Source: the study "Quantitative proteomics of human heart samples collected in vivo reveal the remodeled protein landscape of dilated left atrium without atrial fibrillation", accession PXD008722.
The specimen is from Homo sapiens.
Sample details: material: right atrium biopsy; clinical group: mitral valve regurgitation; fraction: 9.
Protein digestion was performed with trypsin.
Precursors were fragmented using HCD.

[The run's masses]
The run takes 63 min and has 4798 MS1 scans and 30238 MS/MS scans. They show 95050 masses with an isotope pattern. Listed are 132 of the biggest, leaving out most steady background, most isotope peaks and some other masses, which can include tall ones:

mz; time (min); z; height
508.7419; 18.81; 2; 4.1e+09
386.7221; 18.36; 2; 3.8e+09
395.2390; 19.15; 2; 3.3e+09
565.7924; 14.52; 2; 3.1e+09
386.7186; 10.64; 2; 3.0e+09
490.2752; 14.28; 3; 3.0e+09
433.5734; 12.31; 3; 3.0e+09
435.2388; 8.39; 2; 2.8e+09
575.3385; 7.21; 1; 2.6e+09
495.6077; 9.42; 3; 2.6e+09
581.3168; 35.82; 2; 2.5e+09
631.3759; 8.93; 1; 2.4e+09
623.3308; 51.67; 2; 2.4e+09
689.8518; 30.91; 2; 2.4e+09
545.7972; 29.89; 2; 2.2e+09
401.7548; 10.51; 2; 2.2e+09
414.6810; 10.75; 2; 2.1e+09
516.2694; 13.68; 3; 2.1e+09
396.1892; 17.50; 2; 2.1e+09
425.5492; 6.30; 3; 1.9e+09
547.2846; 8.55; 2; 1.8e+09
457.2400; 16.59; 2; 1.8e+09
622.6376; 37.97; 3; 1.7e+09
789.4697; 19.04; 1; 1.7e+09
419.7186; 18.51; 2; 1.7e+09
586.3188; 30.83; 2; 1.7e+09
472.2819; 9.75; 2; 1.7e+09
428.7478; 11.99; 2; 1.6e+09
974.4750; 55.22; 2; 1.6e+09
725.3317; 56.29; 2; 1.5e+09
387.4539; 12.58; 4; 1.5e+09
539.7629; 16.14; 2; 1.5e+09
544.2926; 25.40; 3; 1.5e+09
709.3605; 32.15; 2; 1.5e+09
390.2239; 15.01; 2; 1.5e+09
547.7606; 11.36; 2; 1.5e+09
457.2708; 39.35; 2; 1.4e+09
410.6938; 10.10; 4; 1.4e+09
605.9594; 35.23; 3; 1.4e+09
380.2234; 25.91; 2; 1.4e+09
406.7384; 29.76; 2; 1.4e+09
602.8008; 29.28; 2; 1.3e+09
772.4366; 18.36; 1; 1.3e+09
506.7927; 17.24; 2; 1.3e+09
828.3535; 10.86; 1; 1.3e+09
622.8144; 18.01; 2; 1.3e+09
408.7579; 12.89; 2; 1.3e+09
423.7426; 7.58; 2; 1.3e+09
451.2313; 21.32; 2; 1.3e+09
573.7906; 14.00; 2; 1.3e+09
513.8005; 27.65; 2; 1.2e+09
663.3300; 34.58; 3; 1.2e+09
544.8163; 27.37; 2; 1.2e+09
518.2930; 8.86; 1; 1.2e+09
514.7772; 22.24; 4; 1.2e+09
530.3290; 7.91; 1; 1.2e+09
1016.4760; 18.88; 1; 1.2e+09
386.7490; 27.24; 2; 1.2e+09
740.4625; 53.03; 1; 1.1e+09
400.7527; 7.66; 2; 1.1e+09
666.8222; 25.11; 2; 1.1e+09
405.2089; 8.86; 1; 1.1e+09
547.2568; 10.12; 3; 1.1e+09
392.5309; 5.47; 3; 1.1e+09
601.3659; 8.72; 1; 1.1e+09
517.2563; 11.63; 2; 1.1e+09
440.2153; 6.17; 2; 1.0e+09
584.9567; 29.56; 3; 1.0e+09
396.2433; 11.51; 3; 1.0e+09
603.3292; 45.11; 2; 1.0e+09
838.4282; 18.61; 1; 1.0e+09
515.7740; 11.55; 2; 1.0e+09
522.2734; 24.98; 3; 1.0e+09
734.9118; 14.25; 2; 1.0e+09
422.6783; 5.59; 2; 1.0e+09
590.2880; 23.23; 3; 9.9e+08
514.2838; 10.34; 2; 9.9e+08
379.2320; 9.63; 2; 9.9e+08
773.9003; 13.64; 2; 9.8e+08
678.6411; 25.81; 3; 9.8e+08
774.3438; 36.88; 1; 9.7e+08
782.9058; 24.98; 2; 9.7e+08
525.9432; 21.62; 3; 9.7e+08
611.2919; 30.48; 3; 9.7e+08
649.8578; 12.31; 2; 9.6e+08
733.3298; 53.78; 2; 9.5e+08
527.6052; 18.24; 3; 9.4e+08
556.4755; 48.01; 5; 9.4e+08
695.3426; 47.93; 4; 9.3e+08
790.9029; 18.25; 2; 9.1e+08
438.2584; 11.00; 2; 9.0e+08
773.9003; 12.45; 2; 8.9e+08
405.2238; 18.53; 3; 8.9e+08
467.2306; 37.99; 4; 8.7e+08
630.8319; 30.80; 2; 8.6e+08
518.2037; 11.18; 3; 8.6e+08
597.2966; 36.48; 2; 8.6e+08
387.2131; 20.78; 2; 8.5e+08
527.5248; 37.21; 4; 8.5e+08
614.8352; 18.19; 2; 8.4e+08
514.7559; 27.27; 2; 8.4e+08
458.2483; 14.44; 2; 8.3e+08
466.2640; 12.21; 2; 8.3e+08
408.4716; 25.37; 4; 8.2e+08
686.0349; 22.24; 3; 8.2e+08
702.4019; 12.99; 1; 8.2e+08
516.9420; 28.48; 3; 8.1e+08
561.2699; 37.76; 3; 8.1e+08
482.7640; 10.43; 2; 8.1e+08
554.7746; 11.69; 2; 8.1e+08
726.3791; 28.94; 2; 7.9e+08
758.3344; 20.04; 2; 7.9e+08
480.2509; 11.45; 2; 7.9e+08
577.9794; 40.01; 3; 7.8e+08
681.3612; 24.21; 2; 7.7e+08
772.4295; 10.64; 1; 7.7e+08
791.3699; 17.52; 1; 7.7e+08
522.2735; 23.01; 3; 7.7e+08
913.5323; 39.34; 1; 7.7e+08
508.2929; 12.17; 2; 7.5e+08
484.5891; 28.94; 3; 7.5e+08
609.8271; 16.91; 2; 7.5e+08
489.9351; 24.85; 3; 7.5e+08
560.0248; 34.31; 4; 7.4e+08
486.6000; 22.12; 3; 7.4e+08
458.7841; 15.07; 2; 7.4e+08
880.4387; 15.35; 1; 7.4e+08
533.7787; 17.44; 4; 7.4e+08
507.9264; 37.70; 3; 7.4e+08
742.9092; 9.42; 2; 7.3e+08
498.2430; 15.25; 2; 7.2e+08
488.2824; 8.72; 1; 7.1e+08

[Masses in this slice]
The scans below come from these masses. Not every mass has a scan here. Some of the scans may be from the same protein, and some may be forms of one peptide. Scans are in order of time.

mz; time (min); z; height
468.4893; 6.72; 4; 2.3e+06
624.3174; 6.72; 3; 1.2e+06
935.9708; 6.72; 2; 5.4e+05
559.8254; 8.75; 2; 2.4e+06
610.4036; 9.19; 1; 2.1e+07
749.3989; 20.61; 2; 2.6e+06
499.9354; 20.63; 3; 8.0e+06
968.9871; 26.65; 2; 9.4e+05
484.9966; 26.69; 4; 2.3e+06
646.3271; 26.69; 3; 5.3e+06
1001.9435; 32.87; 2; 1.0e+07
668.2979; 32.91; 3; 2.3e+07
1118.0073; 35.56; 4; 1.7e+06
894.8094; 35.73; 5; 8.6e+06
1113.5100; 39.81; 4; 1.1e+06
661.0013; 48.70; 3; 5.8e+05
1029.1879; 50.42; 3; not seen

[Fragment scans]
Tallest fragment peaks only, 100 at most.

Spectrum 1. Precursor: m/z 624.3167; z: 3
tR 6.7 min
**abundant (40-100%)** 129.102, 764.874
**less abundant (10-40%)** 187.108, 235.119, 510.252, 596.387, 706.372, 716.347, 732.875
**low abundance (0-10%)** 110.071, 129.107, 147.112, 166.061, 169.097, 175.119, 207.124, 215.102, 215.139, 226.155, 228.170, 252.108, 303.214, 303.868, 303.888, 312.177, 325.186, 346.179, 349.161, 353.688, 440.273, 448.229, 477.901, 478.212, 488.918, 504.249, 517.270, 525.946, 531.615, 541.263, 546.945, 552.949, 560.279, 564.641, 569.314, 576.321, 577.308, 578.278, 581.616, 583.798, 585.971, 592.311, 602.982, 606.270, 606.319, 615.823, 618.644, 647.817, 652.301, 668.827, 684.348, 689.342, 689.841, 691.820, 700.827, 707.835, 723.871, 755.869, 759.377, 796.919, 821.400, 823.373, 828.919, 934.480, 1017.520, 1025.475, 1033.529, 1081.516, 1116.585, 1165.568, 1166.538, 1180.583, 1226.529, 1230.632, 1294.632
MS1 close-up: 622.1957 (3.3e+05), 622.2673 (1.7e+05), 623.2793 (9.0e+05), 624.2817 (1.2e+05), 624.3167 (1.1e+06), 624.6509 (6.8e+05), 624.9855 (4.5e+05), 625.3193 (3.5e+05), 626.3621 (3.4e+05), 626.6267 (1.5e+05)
Proposed peptides:
1) DVKPHNVM[+15.9949]IDHEHRK, 99%
Protein: Casein kinase II subunit alpha (CSNK2A1, P68400) (or a close relative)
Peak assignments: [(110.07, "imm. H"), (129.10, "y1-H2O"), (147.11, "y1"), (187.11, "a2"), (215.10, "b2"), (303.21, "y2"), (325.19, "b3-H2O"), (346.18, "b6 2+"), (349.16, "PHN internal"), (353.69, "y5 2+"), (440.27, "y3"), (448.23, "PHNV internal"), (510.25, "y12 3+"), (541.26, "y8 2+"), (552.95, "y13 3+"), (560.28, "b5-NH3"), (569.31, "y4"), (577.31, "b5"), (585.97, "y14 3+"), (602.98, "prec-CH4SO 3+"), (615.82, "y10-CH4SO 2+"), (618.64, "prec-NH3 3+"), (647.82, "y10 2+"), (689.34, "y5-NH3"), (706.37, "y5"), (732.88, "y12-CH4SO 2+"), (755.87, "y12-H2O 2+"), (764.87, "y12 2+"), (796.92, "y13-CH4SO 2+"), (821.40, "y6"), (828.92, "y13 2+"), (934.48, "y7"), (1017.52, "y8-CH4SO"), (1081.52, "y8"), (1116.59, "y9-CH4SO"), (1165.57, "b10"), (1180.58, "y9"), (1230.63, "y10-CH4SO"), (1294.63, "y10")]

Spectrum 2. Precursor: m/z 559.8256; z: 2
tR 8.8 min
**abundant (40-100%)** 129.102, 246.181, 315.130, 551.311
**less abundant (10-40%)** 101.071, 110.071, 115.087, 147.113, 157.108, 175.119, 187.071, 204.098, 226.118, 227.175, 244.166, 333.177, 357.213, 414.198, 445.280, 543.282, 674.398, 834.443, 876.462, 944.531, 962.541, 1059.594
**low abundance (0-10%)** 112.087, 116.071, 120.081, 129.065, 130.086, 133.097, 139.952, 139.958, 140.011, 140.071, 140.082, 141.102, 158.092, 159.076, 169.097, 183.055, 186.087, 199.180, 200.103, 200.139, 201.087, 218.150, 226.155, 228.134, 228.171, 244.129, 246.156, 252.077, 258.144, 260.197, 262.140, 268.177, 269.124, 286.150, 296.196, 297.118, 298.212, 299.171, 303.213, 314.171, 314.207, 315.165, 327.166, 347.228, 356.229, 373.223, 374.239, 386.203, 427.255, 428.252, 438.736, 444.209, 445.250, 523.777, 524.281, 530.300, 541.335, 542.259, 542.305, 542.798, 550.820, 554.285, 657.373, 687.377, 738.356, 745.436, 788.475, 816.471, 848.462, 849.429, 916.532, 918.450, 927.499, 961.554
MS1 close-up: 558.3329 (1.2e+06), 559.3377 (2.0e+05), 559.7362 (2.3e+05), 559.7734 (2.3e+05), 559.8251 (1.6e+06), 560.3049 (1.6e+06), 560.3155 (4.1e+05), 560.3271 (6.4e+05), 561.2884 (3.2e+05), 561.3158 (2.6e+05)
Proposed peptides:
1) RKFIEAAQR, 99%
Protein: COP9 signalosome complex subunit 4 (COPS4, Q9BT78)
Peak assignments: [(101.07, "imm. Q"), (112.09, "imm. R-NH3"), (120.08, "imm. F"), (157.11, "y1-H2O"), (158.09, "y1-NH3"), (175.12, "y1"), (268.18, "b2-NH3"), (286.15, "y2-NH3"), (314.17, "IEA internal"), (373.22, "b6 2+"), (445.25, "y4"), (550.82, "prec-H2O 2+"), (551.31, "prec-NH3 2+"), (657.37, "b5-NH3"), (674.40, "b5"), (687.38, "y6"), (745.44, "b6"), (788.48, "a7"), (816.47, "b7"), (834.44, "y7"), (916.53, "a8"), (927.50, "b8-NH3"), (944.53, "b8"), (962.54, "y8")]

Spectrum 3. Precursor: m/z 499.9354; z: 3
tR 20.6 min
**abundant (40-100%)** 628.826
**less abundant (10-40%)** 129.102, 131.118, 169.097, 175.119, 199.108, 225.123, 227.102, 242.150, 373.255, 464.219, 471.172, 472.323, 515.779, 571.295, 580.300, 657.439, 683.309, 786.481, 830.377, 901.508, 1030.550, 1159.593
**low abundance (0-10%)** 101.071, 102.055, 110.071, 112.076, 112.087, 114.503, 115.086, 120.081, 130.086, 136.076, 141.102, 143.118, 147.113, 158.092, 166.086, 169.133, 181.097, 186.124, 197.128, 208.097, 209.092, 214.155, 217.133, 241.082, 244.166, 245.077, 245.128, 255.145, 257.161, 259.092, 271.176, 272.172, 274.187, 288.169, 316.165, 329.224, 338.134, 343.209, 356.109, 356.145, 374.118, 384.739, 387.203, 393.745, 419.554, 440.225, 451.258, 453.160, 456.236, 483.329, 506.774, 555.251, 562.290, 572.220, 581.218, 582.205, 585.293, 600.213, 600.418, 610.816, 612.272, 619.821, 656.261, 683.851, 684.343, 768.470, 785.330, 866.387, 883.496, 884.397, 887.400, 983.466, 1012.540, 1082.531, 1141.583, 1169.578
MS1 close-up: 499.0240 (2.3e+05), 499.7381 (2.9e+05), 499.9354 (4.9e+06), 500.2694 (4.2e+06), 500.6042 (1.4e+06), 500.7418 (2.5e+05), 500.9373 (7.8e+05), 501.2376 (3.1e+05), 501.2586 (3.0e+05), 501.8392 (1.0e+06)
Proposed peptides:
1) IQPEEDEGKVVVR, 99%
Protein: Isoform 2 of Tensin-1 (TNS1, Q9HBL0-1)
Peak assignments: [(101.07, "imm. Q"), (102.06, "imm. E"), (112.09, "imm. R-NH3"), (158.09, "y1-NH3"), (175.12, "y1"), (186.12, "GK internal"), (199.11, "PE-CO internal"), (209.09, "PE-H2O internal"), (214.16, "a2"), (225.12, "b2-NH3"), (227.10, "PE internal"), (241.08, "EE-H2O internal"), (242.15, "b2"), (245.08, "ED internal"), (257.16, "y2-NH3"), (259.09, "EE internal"), (274.19, "y2"), (329.22, "y6 2+"), (338.13, "PEE-H2O internal"), (356.11, "EED-H2O internal"), (356.15, "PEE internal"), (373.26, "y3"), (374.12, "EED internal"), (384.74, "y7-H2O 2+"), (387.20, "y10 3+"), (393.75, "y7 2+"), (419.55, "y11 3+"), (451.26, "y8 2+"), (471.17, "PEED internal"), (472.32, "y4"), (506.77, "y9-H2O 2+"), (515.78, "y9 2+"), (571.30, "y10-H2O 2+"), (580.30, "y10 2+"), (600.21, "PEEDE internal"), (600.42, "y5"), (619.82, "y11-H2O 2+"), (628.83, "y11 2+"), (657.44, "y6"), (683.85, "y12-H2O 2+"), (684.34, "y12-NH3 2+"), (768.47, "y7-H2O"), (786.48, "y7"), (883.50, "y8-H2O"), (901.51, "y8"), (1012.54, "y9-H2O"), (1030.55, "y9"), (1141.58, "y10-H2O"), (1159.59, "y10")]

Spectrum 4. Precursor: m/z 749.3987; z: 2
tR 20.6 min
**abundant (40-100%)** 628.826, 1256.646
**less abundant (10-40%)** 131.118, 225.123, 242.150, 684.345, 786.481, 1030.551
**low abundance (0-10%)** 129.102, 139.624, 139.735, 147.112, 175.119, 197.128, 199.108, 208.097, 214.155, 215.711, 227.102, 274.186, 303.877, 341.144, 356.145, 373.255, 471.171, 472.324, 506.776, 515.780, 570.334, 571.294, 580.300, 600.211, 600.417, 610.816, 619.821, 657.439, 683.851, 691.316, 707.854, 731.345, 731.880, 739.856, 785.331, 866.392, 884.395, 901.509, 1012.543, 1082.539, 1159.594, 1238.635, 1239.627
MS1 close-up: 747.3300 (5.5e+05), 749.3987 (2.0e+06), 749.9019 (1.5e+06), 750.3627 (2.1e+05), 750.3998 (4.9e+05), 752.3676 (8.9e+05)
Same neutral mass as scan 3, in a different charge state and at about the same time. Recurring here: that scan's y6, y7, y8, y9, y9 2+, y10, y10 2+ and y11 2+.
Proposed peptides:
1) IQPEEDEGKVVVR, 99%
Protein: Isoform 2 of Tensin-1 (TNS1, Q9HBL0-1)
Peak assignments: [(175.12, "y1"), (199.11, "PE-CO internal"), (214.16, "a2"), (225.12, "b2-NH3"), (227.10, "PE internal"), (242.15, "b2"), (274.19, "y2"), (356.15, "PEE internal"), (373.26, "y3"), (471.17, "PEED internal"), (472.32, "y4"), (506.78, "y9-H2O 2+"), (515.78, "y9 2+"), (571.29, "y10-H2O 2+"), (580.30, "y10 2+"), (600.21, "PEEDE internal"), (600.42, "y5"), (619.82, "y11-H2O 2+"), (628.83, "y11 2+"), (657.44, "y6"), (683.85, "y12-H2O 2+"), (684.35, "y12-NH3 2+"), (786.48, "y7"), (901.51, "y8"), (1012.54, "y9-H2O"), (1030.55, "y9"), (1159.59, "y10"), (1238.64, "y11-H2O"), (1239.63, "y11-NH3"), (1256.65, "y11")]

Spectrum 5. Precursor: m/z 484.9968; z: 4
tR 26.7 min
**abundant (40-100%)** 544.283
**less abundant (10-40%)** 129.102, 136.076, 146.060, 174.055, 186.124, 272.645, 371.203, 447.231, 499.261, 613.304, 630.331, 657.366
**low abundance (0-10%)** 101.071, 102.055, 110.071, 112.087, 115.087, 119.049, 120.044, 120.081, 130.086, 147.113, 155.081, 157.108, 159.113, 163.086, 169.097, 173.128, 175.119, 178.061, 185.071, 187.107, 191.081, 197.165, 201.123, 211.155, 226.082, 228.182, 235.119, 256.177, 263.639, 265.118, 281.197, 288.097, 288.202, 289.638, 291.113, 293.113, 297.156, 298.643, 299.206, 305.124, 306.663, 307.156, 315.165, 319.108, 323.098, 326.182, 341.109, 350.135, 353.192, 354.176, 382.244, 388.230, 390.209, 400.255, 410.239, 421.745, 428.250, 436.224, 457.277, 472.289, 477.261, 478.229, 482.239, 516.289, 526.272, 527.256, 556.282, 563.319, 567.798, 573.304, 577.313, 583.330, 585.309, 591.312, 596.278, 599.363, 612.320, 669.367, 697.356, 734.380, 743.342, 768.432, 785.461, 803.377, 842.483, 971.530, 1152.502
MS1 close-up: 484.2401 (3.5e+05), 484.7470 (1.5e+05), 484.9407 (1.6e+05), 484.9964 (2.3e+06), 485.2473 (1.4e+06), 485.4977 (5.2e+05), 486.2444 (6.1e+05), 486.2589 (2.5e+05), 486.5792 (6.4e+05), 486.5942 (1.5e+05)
Proposed peptides:
1) RVDQNW[+3.9949]YEGKIPGTNR, 90%
Protein: Isoform 10 of Sorbin and SH3 domain-containing protein 2 (SORBS2, O94875-10) (or a close relative)
Peak assignments: [(101.07, "imm. Q"), (102.06, "imm. E"), (112.09, "imm. R-NH3"), (120.08, "b2-NH3 2+"), (136.08, "imm. Y"), (155.08, "PG internal"), (157.11, "y1-H2O"), (175.12, "y1"), (186.12, "GK internal"), (228.18, "a2"), (256.18, "b2"), (263.64, "y5-H2O 2+"), (265.12, "YE-CO internal"), (272.65, "y5 2+"), (293.11, "YE internal"), (297.16, "EGK-H2O internal"), (298.64, "b5-NH3 2+"), (299.21, "GKI internal"), (305.12, "NW[+3.9949] internal"), (307.16, "b5 2+"), (315.17, "EGK internal"), (350.14, "YEG internal"), (353.19, "b3-H2O"), (354.18, "b3-NH3"), (371.20, "b3"), (390.21, "y3"), (421.75, "y8 2+"), (428.25, "EGKI internal"), (447.23, "y4"), (477.26, "y9-H2O 2+"), (478.23, "YEGK internal"), (482.24, "b4-NH3"), (499.26, "b4"), (526.27, "y5-H2O"), (527.26, "y5-NH3"), (544.28, "y5"), (567.80, "y10 2+"), (585.31, "a5"), (596.28, "b5-NH3"), (613.30, "b5"), (657.37, "y6"), (768.43, "y7-NH3"), (785.46, "y7"), (803.38, "b6"), (842.48, "y8"), (971.53, "y9"), (1152.50, "b9")]

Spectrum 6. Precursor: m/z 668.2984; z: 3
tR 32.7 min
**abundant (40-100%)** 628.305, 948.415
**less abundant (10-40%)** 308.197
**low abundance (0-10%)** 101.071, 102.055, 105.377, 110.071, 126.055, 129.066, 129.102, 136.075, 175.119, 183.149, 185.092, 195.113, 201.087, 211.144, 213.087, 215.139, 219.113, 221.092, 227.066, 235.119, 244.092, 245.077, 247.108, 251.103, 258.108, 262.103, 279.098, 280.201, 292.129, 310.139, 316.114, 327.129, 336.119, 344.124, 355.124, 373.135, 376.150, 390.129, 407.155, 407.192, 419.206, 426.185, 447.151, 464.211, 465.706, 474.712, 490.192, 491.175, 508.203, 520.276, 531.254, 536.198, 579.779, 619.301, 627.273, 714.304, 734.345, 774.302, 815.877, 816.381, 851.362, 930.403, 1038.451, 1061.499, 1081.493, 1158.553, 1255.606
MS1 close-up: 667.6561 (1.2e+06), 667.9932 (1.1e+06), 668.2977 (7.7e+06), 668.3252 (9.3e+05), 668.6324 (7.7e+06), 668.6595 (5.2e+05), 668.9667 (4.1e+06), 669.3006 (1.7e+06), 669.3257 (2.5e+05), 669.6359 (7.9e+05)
Proposed peptides:
1) GAEDYPDPPIPHSYSSDR, 99%
Protein: Isoform 10 of Sorbin and SH3 domain-containing protein 2 (SORBS2, O94875-10) (or a close relative)
Peak assignments: [(101.07, "a2"), (102.06, "imm. E"), (110.07, "imm. H"), (129.07, "b2"), (136.08, "imm. Y"), (175.12, "y1"), (183.15, "PI-CO internal"), (185.09, "PD-CO internal"), (195.11, "PP internal"), (201.09, "AE internal"), (211.14, "PI internal"), (213.09, "PD internal"), (227.07, "ED-H2O internal"), (235.12, "PH internal"), (245.08, "ED internal"), (251.10, "SY internal"), (258.11, "b3"), (279.10, "DY internal"), (308.20, "PPI internal"), (310.14, "PDP internal"), (316.11, "AED internal"), (355.12, "b4-H2O"), (373.14, "b4"), (376.15, "DYP internal"), (407.19, "PDPP internal"), (426.19, "y7 2+"), (464.21, "y4"), (465.71, "y8-H2O 2+"), (474.71, "y8 2+"), (491.18, "DYPD internal"), (508.20, "a5"), (520.28, "PDPPI internal"), (531.25, "y9 2+"), (536.20, "b5"), (579.78, "y10 2+"), (619.30, "y11-H2O 2+"), (627.27, "y5"), (628.31, "y11 2+"), (714.30, "y6"), (734.35, "y13 2+"), (815.88, "y14 2+"), (816.38, "y14 2+ 13C"), (851.36, "y7"), (930.40, "y8-H2O"), (948.42, "y8"), (1061.50, "y9"), (1158.55, "y10"), (1255.61, "y11")]

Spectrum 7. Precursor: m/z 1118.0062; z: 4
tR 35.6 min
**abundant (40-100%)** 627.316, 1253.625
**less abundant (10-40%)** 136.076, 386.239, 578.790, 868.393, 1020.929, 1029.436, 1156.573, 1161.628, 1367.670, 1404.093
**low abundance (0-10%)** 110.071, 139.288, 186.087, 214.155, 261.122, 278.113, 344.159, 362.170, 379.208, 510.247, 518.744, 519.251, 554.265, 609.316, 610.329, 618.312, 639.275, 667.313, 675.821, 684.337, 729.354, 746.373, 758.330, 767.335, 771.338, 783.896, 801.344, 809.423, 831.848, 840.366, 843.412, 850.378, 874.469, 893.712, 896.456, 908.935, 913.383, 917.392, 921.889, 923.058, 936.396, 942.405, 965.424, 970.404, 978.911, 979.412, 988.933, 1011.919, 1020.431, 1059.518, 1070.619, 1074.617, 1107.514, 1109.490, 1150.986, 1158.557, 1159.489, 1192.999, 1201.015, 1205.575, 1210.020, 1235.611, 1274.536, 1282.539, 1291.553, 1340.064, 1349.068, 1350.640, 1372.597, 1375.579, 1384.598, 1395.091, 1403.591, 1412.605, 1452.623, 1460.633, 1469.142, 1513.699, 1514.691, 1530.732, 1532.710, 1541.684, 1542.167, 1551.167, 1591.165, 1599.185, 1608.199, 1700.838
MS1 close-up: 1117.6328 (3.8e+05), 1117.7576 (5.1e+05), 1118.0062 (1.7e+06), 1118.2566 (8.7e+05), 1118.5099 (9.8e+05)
Proposed peptides:
1) QIHMVHKPDDDTDM[+15.9949]YNTPYTYNAGLYNPPYSAQSHPAAK as its M+2 isotope, 70%
2) QIHMVHKPDDDTDM[+15.9949]YNTPYTYN[+0.9840]AGLYNPPYSAQSHPAAK as its M+1 isotope, 25%
Either deamidation, or the instrument picked a heavier isotope.
Protein: Isoform 10 of Sorbin and SH3 domain-containing protein 2 (SORBS2, O94875-10) (or a close relative)
Peak assignments for the first candidate: [(110.07, "imm. H"), (136.08, "imm. Y"), (186.09, "NA internal"), (214.16, "a2"), (261.12, "PY internal"), (278.11, "YN internal"), (344.16, "TPY-H2O internal"), (362.17, "TPY internal"), (379.21, "b3"), (386.24, "y4"), (510.25, "b4"), (578.79, "y11 2+"), (609.32, "b5"), (610.33, "y6"), (618.31, "y12-H2O 2+"), (627.32, "y12 2+"), (639.28, "PYTYN internal"), (675.82, "y13-NH3 2+"), (684.34, "y13 2+"), (729.35, "b6-NH3"), (746.37, "b6"), (758.33, "b13-NH3 2+"), (809.42, "y8"), (831.85, "b14-NH3 2+"), (840.37, "b14 2+"), (874.47, "b7"), (896.46, "y9"), (913.38, "b15-NH3 2+"), (921.89, "b15 2+"), (923.06, "b23 3+"), (970.40, "b16-NH3 2+"), (978.91, "b16 2+"), (979.41, "b16 2+ 13C"), (1020.43, "b17-H2O 2+"), (1020.93, "b17-NH3 2+"), (1029.44, "b17 2+"), (1059.52, "y10"), (1150.99, "b19-NH3 2+"), (1156.57, "y11"), (1159.49, "b19 2+"), (1201.02, "b20-H2O 2+"), (1205.58, "y22 2+"), (1210.02, "b20 2+"), (1235.61, "y12-H2O"), (1253.63, "y12"), (1282.54, "b21-H2O 2+"), (1291.55, "b21 2+"), (1340.06, "b22-NH3 2+"), (1350.64, "y13-NH3"), (1367.67, "y13"), (1375.58, "b23-NH3 2+"), (1403.59, "b24-H2O 2+"), (1404.09, "b24-NH3 2+"), (1412.61, "b24 2+"), (1460.63, "b25-NH3 2+"), (1469.14, "b25 2+"), (1513.70, "y14-NH3"), (1514.69, "y14-NH3 13C"), (1530.73, "y14"), (1542.17, "b26-NH3 2+"), (1599.19, "b27-NH3 2+"), (1700.84, "y16")]

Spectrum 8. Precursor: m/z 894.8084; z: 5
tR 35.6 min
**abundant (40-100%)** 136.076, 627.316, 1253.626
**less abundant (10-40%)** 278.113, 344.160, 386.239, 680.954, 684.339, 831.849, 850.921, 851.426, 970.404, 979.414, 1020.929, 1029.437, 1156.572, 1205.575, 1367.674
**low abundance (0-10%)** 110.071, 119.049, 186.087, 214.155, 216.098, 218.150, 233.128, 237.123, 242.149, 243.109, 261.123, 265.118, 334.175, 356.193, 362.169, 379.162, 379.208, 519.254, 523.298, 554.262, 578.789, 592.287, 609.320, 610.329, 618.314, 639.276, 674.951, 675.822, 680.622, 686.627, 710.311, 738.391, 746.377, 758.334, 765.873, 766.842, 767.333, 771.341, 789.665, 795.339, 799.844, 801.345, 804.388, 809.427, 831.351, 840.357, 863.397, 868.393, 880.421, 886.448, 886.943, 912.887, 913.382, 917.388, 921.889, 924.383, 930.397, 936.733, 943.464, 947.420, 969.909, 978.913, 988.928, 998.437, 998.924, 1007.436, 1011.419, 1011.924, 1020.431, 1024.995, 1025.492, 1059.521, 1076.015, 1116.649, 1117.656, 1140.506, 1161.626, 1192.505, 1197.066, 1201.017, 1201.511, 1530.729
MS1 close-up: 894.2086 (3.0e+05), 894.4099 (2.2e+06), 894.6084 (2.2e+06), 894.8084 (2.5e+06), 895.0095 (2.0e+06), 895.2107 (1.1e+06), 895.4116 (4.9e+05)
Proposed peptides:
1) QIHMVHKPDDDTDM[+15.9949]YNTPYTYNAGLYNPPYSAQSHPAAK as its M+3 isotope, 95%
Protein: Isoform 10 of Sorbin and SH3 domain-containing protein 2 (SORBS2, O94875-10) (or a close relative)
Peak assignments: [(110.07, "imm. H"), (136.08, "imm. Y"), (186.09, "NA internal"), (214.16, "a2"), (216.10, "NT internal"), (218.15, "y2"), (233.13, "PY-CO internal"), (237.12, "YT-CO internal"), (242.15, "b2"), (243.11, "NAG internal"), (261.12, "PY internal"), (265.12, "YT internal"), (278.11, "YN internal"), (334.18, "GLY internal"), (344.16, "TPY-H2O internal"), (356.19, "NAGL internal"), (362.17, "TPY internal"), (379.16, "YNT internal"), (379.21, "b3"), (386.24, "y4"), (523.30, "y5"), (578.79, "y11 2+"), (592.29, "b5-NH3"), (609.32, "b5"), (610.33, "y6"), (618.31, "y12-H2O 2+"), (627.32, "y12 2+"), (639.28, "PYTYN internal"), (675.82, "y13-NH3 2+"), (684.34, "y13 2+"), (686.63, "b17 3+"), (710.31, "PYTYNA internal"), (738.39, "y7"), (746.38, "b6"), (758.33, "b13-NH3 2+"), (765.87, "y14 2+"), (766.84, "b13 2+"), (809.43, "y8"), (831.35, "b14-H2O 2+"), (831.85, "b14-NH3 2+"), (840.36, "b14 2+"), (850.92, "y16 2+"), (851.43, "y16 2+ 13C"), (886.45, "y17 2+"), (886.94, "y17 2+ 13C"), (912.89, "b15-H2O 2+"), (913.38, "b15-NH3 2+"), (921.89, "b15 2+"), (943.46, "y18 2+"), (969.91, "b16-H2O 2+"), (970.40, "b16-NH3 2+"), (978.91, "b16 2+"), (979.41, "b16 2+ 13C"), (1020.43, "b17-H2O 2+"), (1020.93, "b17-NH3 2+"), (1025.00, "y19 2+"), (1025.49, "y19 2+ 13C"), (1029.44, "b17 2+"), (1059.52, "y10"), (1156.57, "y11"), (1197.07, "y22-NH3 2+"), (1201.02, "b20-H2O 2+"), (1201.51, "b20-NH3 2+"), (1205.58, "y22 2+"), (1253.63, "y12"), (1367.67, "y13"), (1530.73, "y14")]

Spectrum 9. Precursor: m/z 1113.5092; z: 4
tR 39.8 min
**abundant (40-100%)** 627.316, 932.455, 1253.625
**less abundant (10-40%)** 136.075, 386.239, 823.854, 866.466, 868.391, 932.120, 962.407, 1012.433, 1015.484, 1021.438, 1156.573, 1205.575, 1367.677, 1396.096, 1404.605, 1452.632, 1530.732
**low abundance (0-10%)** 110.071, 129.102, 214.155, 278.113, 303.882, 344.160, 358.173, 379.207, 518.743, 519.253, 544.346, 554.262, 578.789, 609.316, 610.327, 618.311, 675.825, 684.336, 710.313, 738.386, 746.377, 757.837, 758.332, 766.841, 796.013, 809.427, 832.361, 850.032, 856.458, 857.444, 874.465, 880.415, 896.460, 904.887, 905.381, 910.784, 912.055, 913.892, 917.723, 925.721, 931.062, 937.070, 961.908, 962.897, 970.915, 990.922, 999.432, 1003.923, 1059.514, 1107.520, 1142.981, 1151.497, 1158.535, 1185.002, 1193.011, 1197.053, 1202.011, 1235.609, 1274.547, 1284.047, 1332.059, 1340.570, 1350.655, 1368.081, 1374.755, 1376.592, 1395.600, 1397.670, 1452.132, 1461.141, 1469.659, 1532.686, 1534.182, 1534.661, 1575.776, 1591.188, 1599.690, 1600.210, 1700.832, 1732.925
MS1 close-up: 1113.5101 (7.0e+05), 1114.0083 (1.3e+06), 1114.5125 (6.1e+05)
Proposed peptides:
1) QIHMVHKPDDDTDMYNTPYTYNAGLYNPPYSAQSHPAAK, 99%
Protein: Isoform 10 of Sorbin and SH3 domain-containing protein 2 (SORBS2, O94875-10) (or a close relative)
Peak assignments: [(110.07, "imm. H"), (129.10, "y1-H2O"), (136.08, "imm. Y"), (214.16, "a2"), (278.11, "YN internal"), (358.17, "PPY internal"), (379.21, "b3"), (386.24, "y4"), (578.79, "y11 2+"), (609.32, "b5"), (610.33, "y6"), (618.31, "y12-H2O 2+"), (627.32, "y12 2+"), (675.83, "y13-NH3 2+"), (684.34, "y13 2+"), (710.31, "PYTYNA internal"), (738.39, "y7"), (746.38, "b6"), (757.84, "b13-H2O 2+"), (758.33, "b13-NH3 2+"), (766.84, "b13 2+"), (809.43, "y8"), (823.85, "b14-NH3 2+"), (832.36, "b14 2+"), (856.46, "b7-H2O"), (857.44, "b7-NH3"), (874.47, "b7"), (896.46, "y9"), (904.89, "b15-H2O 2+"), (905.38, "b15-NH3 2+"), (913.89, "b15 2+"), (917.72, "b23 3+"), (961.91, "b16-H2O 2+"), (962.41, "b16-NH3 2+"), (970.92, "b16 2+"), (1012.43, "b17-H2O 2+"), (1021.44, "b17 2+"), (1059.51, "y10"), (1142.98, "b19-NH3 2+"), (1151.50, "b19 2+"), (1156.57, "y11"), (1193.01, "b20-H2O 2+"), (1197.05, "y22-NH3 2+"), (1202.01, "b20 2+"), (1205.58, "y22 2+"), (1235.61, "y12-H2O"), (1253.63, "y12"), (1274.55, "b21-H2O 2+"), (1332.06, "b22-NH3 2+"), (1340.57, "b22 2+"), (1367.68, "y13"), (1395.60, "b24-H2O 2+"), (1396.10, "b24-NH3 2+"), (1404.61, "b24 2+"), (1452.13, "b25-H2O 2+"), (1452.63, "b25-NH3 2+"), (1461.14, "b25 2+"), (1530.73, "y14"), (1532.69, "b13"), (1591.19, "b27-NH3 2+"), (1599.69, "b27 2+"), (1700.83, "y16")]

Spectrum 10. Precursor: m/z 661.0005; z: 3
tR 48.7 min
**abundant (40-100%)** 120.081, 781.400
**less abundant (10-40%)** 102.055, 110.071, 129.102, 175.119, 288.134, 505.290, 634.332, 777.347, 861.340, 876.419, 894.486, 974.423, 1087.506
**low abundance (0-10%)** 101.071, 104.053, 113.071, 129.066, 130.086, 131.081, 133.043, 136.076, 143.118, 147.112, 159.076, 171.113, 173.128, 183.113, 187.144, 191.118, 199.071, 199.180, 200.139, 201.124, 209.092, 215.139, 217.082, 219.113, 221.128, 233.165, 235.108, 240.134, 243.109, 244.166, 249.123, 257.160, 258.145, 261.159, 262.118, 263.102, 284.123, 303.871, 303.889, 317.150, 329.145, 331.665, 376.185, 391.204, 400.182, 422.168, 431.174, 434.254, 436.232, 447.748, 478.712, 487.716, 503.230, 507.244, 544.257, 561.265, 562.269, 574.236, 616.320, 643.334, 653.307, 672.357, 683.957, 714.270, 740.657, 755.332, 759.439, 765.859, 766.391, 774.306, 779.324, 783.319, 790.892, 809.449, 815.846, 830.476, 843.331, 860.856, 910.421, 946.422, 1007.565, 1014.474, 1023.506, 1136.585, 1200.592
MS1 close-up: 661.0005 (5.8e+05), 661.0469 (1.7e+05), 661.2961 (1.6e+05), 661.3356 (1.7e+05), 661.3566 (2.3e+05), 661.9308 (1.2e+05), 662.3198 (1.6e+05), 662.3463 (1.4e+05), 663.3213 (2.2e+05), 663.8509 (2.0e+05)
Proposed peptides:
1) DRPM[+15.9949]EESLLLFEAMRK, 99%
Protein: Glutamine--tRNA ligase (QARS1, P47897)
Peak assignments: [(102.06, "imm. E"), (104.05, "imm. M"), (120.08, "imm. F"), (129.10, "y1-H2O"), (130.09, "y1-NH3"), (147.11, "y1"), (173.13, "SL-CO internal"), (183.11, "SL-H2O internal"), (199.07, "ES-H2O internal"), (201.12, "SL internal"), (217.08, "ES internal"), (233.17, "LF-CO internal"), (261.16, "LF internal"), (391.20, "y6 2+"), (422.17, "b7-H2O 2+"), (431.17, "b7 2+"), (434.25, "y3"), (447.75, "y7 2+"), (478.71, "b8-H2O 2+"), (487.72, "b8 2+"), (505.29, "y4"), (544.26, "b9 2+"), (616.32, "y5-H2O"), (634.33, "y5"), (765.86, "b13-NH3 2+"), (774.31, "b6"), (781.40, "y6"), (843.33, "b7-H2O"), (861.34, "b7"), (894.49, "y7"), (910.42, "b8-CH4SO"), (946.42, "a8"), (974.42, "b8"), (1007.57, "y8"), (1023.51, "b9-CH4SO"), (1087.51, "b9"), (1200.59, "b10")]

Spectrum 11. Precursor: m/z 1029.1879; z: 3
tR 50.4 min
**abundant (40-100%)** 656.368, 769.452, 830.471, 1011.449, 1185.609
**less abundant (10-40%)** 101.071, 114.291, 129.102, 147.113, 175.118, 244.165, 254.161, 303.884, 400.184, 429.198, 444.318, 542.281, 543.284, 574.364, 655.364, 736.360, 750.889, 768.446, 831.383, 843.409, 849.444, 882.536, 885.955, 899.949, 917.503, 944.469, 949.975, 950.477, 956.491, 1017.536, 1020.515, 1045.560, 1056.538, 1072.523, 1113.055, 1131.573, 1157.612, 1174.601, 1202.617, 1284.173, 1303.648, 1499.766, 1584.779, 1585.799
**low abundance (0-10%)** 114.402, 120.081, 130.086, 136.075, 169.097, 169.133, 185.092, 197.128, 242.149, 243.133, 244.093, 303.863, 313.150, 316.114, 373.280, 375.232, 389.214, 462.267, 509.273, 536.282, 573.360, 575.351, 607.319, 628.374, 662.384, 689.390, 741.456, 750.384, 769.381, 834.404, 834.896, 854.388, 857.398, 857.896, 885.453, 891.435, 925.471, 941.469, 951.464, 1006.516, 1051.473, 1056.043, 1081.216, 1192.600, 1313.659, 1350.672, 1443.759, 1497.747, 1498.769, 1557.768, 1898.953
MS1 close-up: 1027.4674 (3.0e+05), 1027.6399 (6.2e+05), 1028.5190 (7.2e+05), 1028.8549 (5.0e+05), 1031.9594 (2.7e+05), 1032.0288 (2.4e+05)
Proposed peptides:
1) EDRVTTEIQLPSQSPVEEQSPASLSSLR as its M+2 isotope, 99%
Protein: LIM domain only protein 7 (LMO7, Q8WWI1)
Peak assignments: [(101.07, "imm. Q"), (175.12, "y1"), (313.15, "PSQ internal"), (375.23, "y3"), (400.18, "PSQS internal"), (462.27, "y4"), (575.35, "y5"), (662.38, "y6"), (750.38, "y14 2+"), (750.89, "y14 2+ 13C"), (830.47, "y8"), (831.38, "b7"), (917.50, "y9"), (941.47, "y18-NH3 2+"), (944.47, "b8"), (949.98, "y18 2+"), (950.48, "y18 2+ 13C"), (1006.52, "y19 2+"), (1045.56, "y10"), (1072.52, "b9"), (1157.61, "a10"), (1174.60, "y11"), (1185.61, "b10"), (1303.65, "y12"), (1497.75, "b13"), (1499.77, "y14"), (1584.78, "b14"), (1898.95, "y18")]

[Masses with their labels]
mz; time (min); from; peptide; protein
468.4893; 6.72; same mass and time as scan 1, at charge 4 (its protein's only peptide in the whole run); DVKPHNVM[+15.9949]IDHEHRK; CSNK2A1 (or a close relative) (rests on one peptide)
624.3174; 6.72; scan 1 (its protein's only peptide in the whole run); DVKPHNVM[+15.9949]IDHEHRK; CSNK2A1 (or a close relative) (rests on one peptide)
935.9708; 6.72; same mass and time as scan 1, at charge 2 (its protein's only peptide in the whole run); DVKPHNVM[+15.9949]IDHEHRK; CSNK2A1 (or a close relative) (rests on one peptide)
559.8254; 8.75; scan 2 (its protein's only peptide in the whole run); RKFIEAAQR; COPS4 (rests on one peptide)
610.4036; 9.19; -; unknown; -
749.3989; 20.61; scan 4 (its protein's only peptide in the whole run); IQPEEDEGKVVVR; TNS1 (rests on one peptide)
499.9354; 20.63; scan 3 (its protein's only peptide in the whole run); IQPEEDEGKVVVR; TNS1 (rests on one peptide)
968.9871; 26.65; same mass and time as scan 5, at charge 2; RVDQNW[+3.9949]YEGKIPGTNR; SORBS2 (or a close relative)
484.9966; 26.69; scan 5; RVDQNW[+3.9949]YEGKIPGTNR; SORBS2 (or a close relative)
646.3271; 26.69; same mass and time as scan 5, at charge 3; RVDQNW[+3.9949]YEGKIPGTNR; SORBS2 (or a close relative)
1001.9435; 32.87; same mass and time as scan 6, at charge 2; GAEDYPDPPIPHSYSSDR; SORBS2 (or a close relative)
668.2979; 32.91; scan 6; GAEDYPDPPIPHSYSSDR; SORBS2 (or a close relative)
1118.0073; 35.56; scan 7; QIHMVHKPDDDTDM[+15.9949]YNTPYTYNAGLYNPPYSAQSHPAAK as its M+2 isotope (uncertain); SORBS2 (or a close relative)
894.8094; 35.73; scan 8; QIHMVHKPDDDTDM[+15.9949]YNTPYTYNAGLYNPPYSAQSHPAAK as its M+3 isotope; SORBS2 (or a close relative)
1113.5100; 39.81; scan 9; QIHMVHKPDDDTDMYNTPYTYNAGLYNPPYSAQSHPAAK; SORBS2 (or a close relative)
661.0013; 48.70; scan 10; DRPM[+15.9949]EESLLLFEAMRK; QARS1
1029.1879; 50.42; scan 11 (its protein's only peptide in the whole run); EDRVTTEIQLPSQSPVEEQSPASLSSLR as its M+2 isotope; LMO7 (rests on one peptide)

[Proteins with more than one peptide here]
- Scans 5, 6, 7, 8 and 9: 3 peptides of Isoform 10 of Sorbin and SH3 domain-containing protein 2 (SORBS2, O94875-10). These scans cover residues 283-321, 694-709 and 727-744 of its 824 residues. Each could also come from a close relative.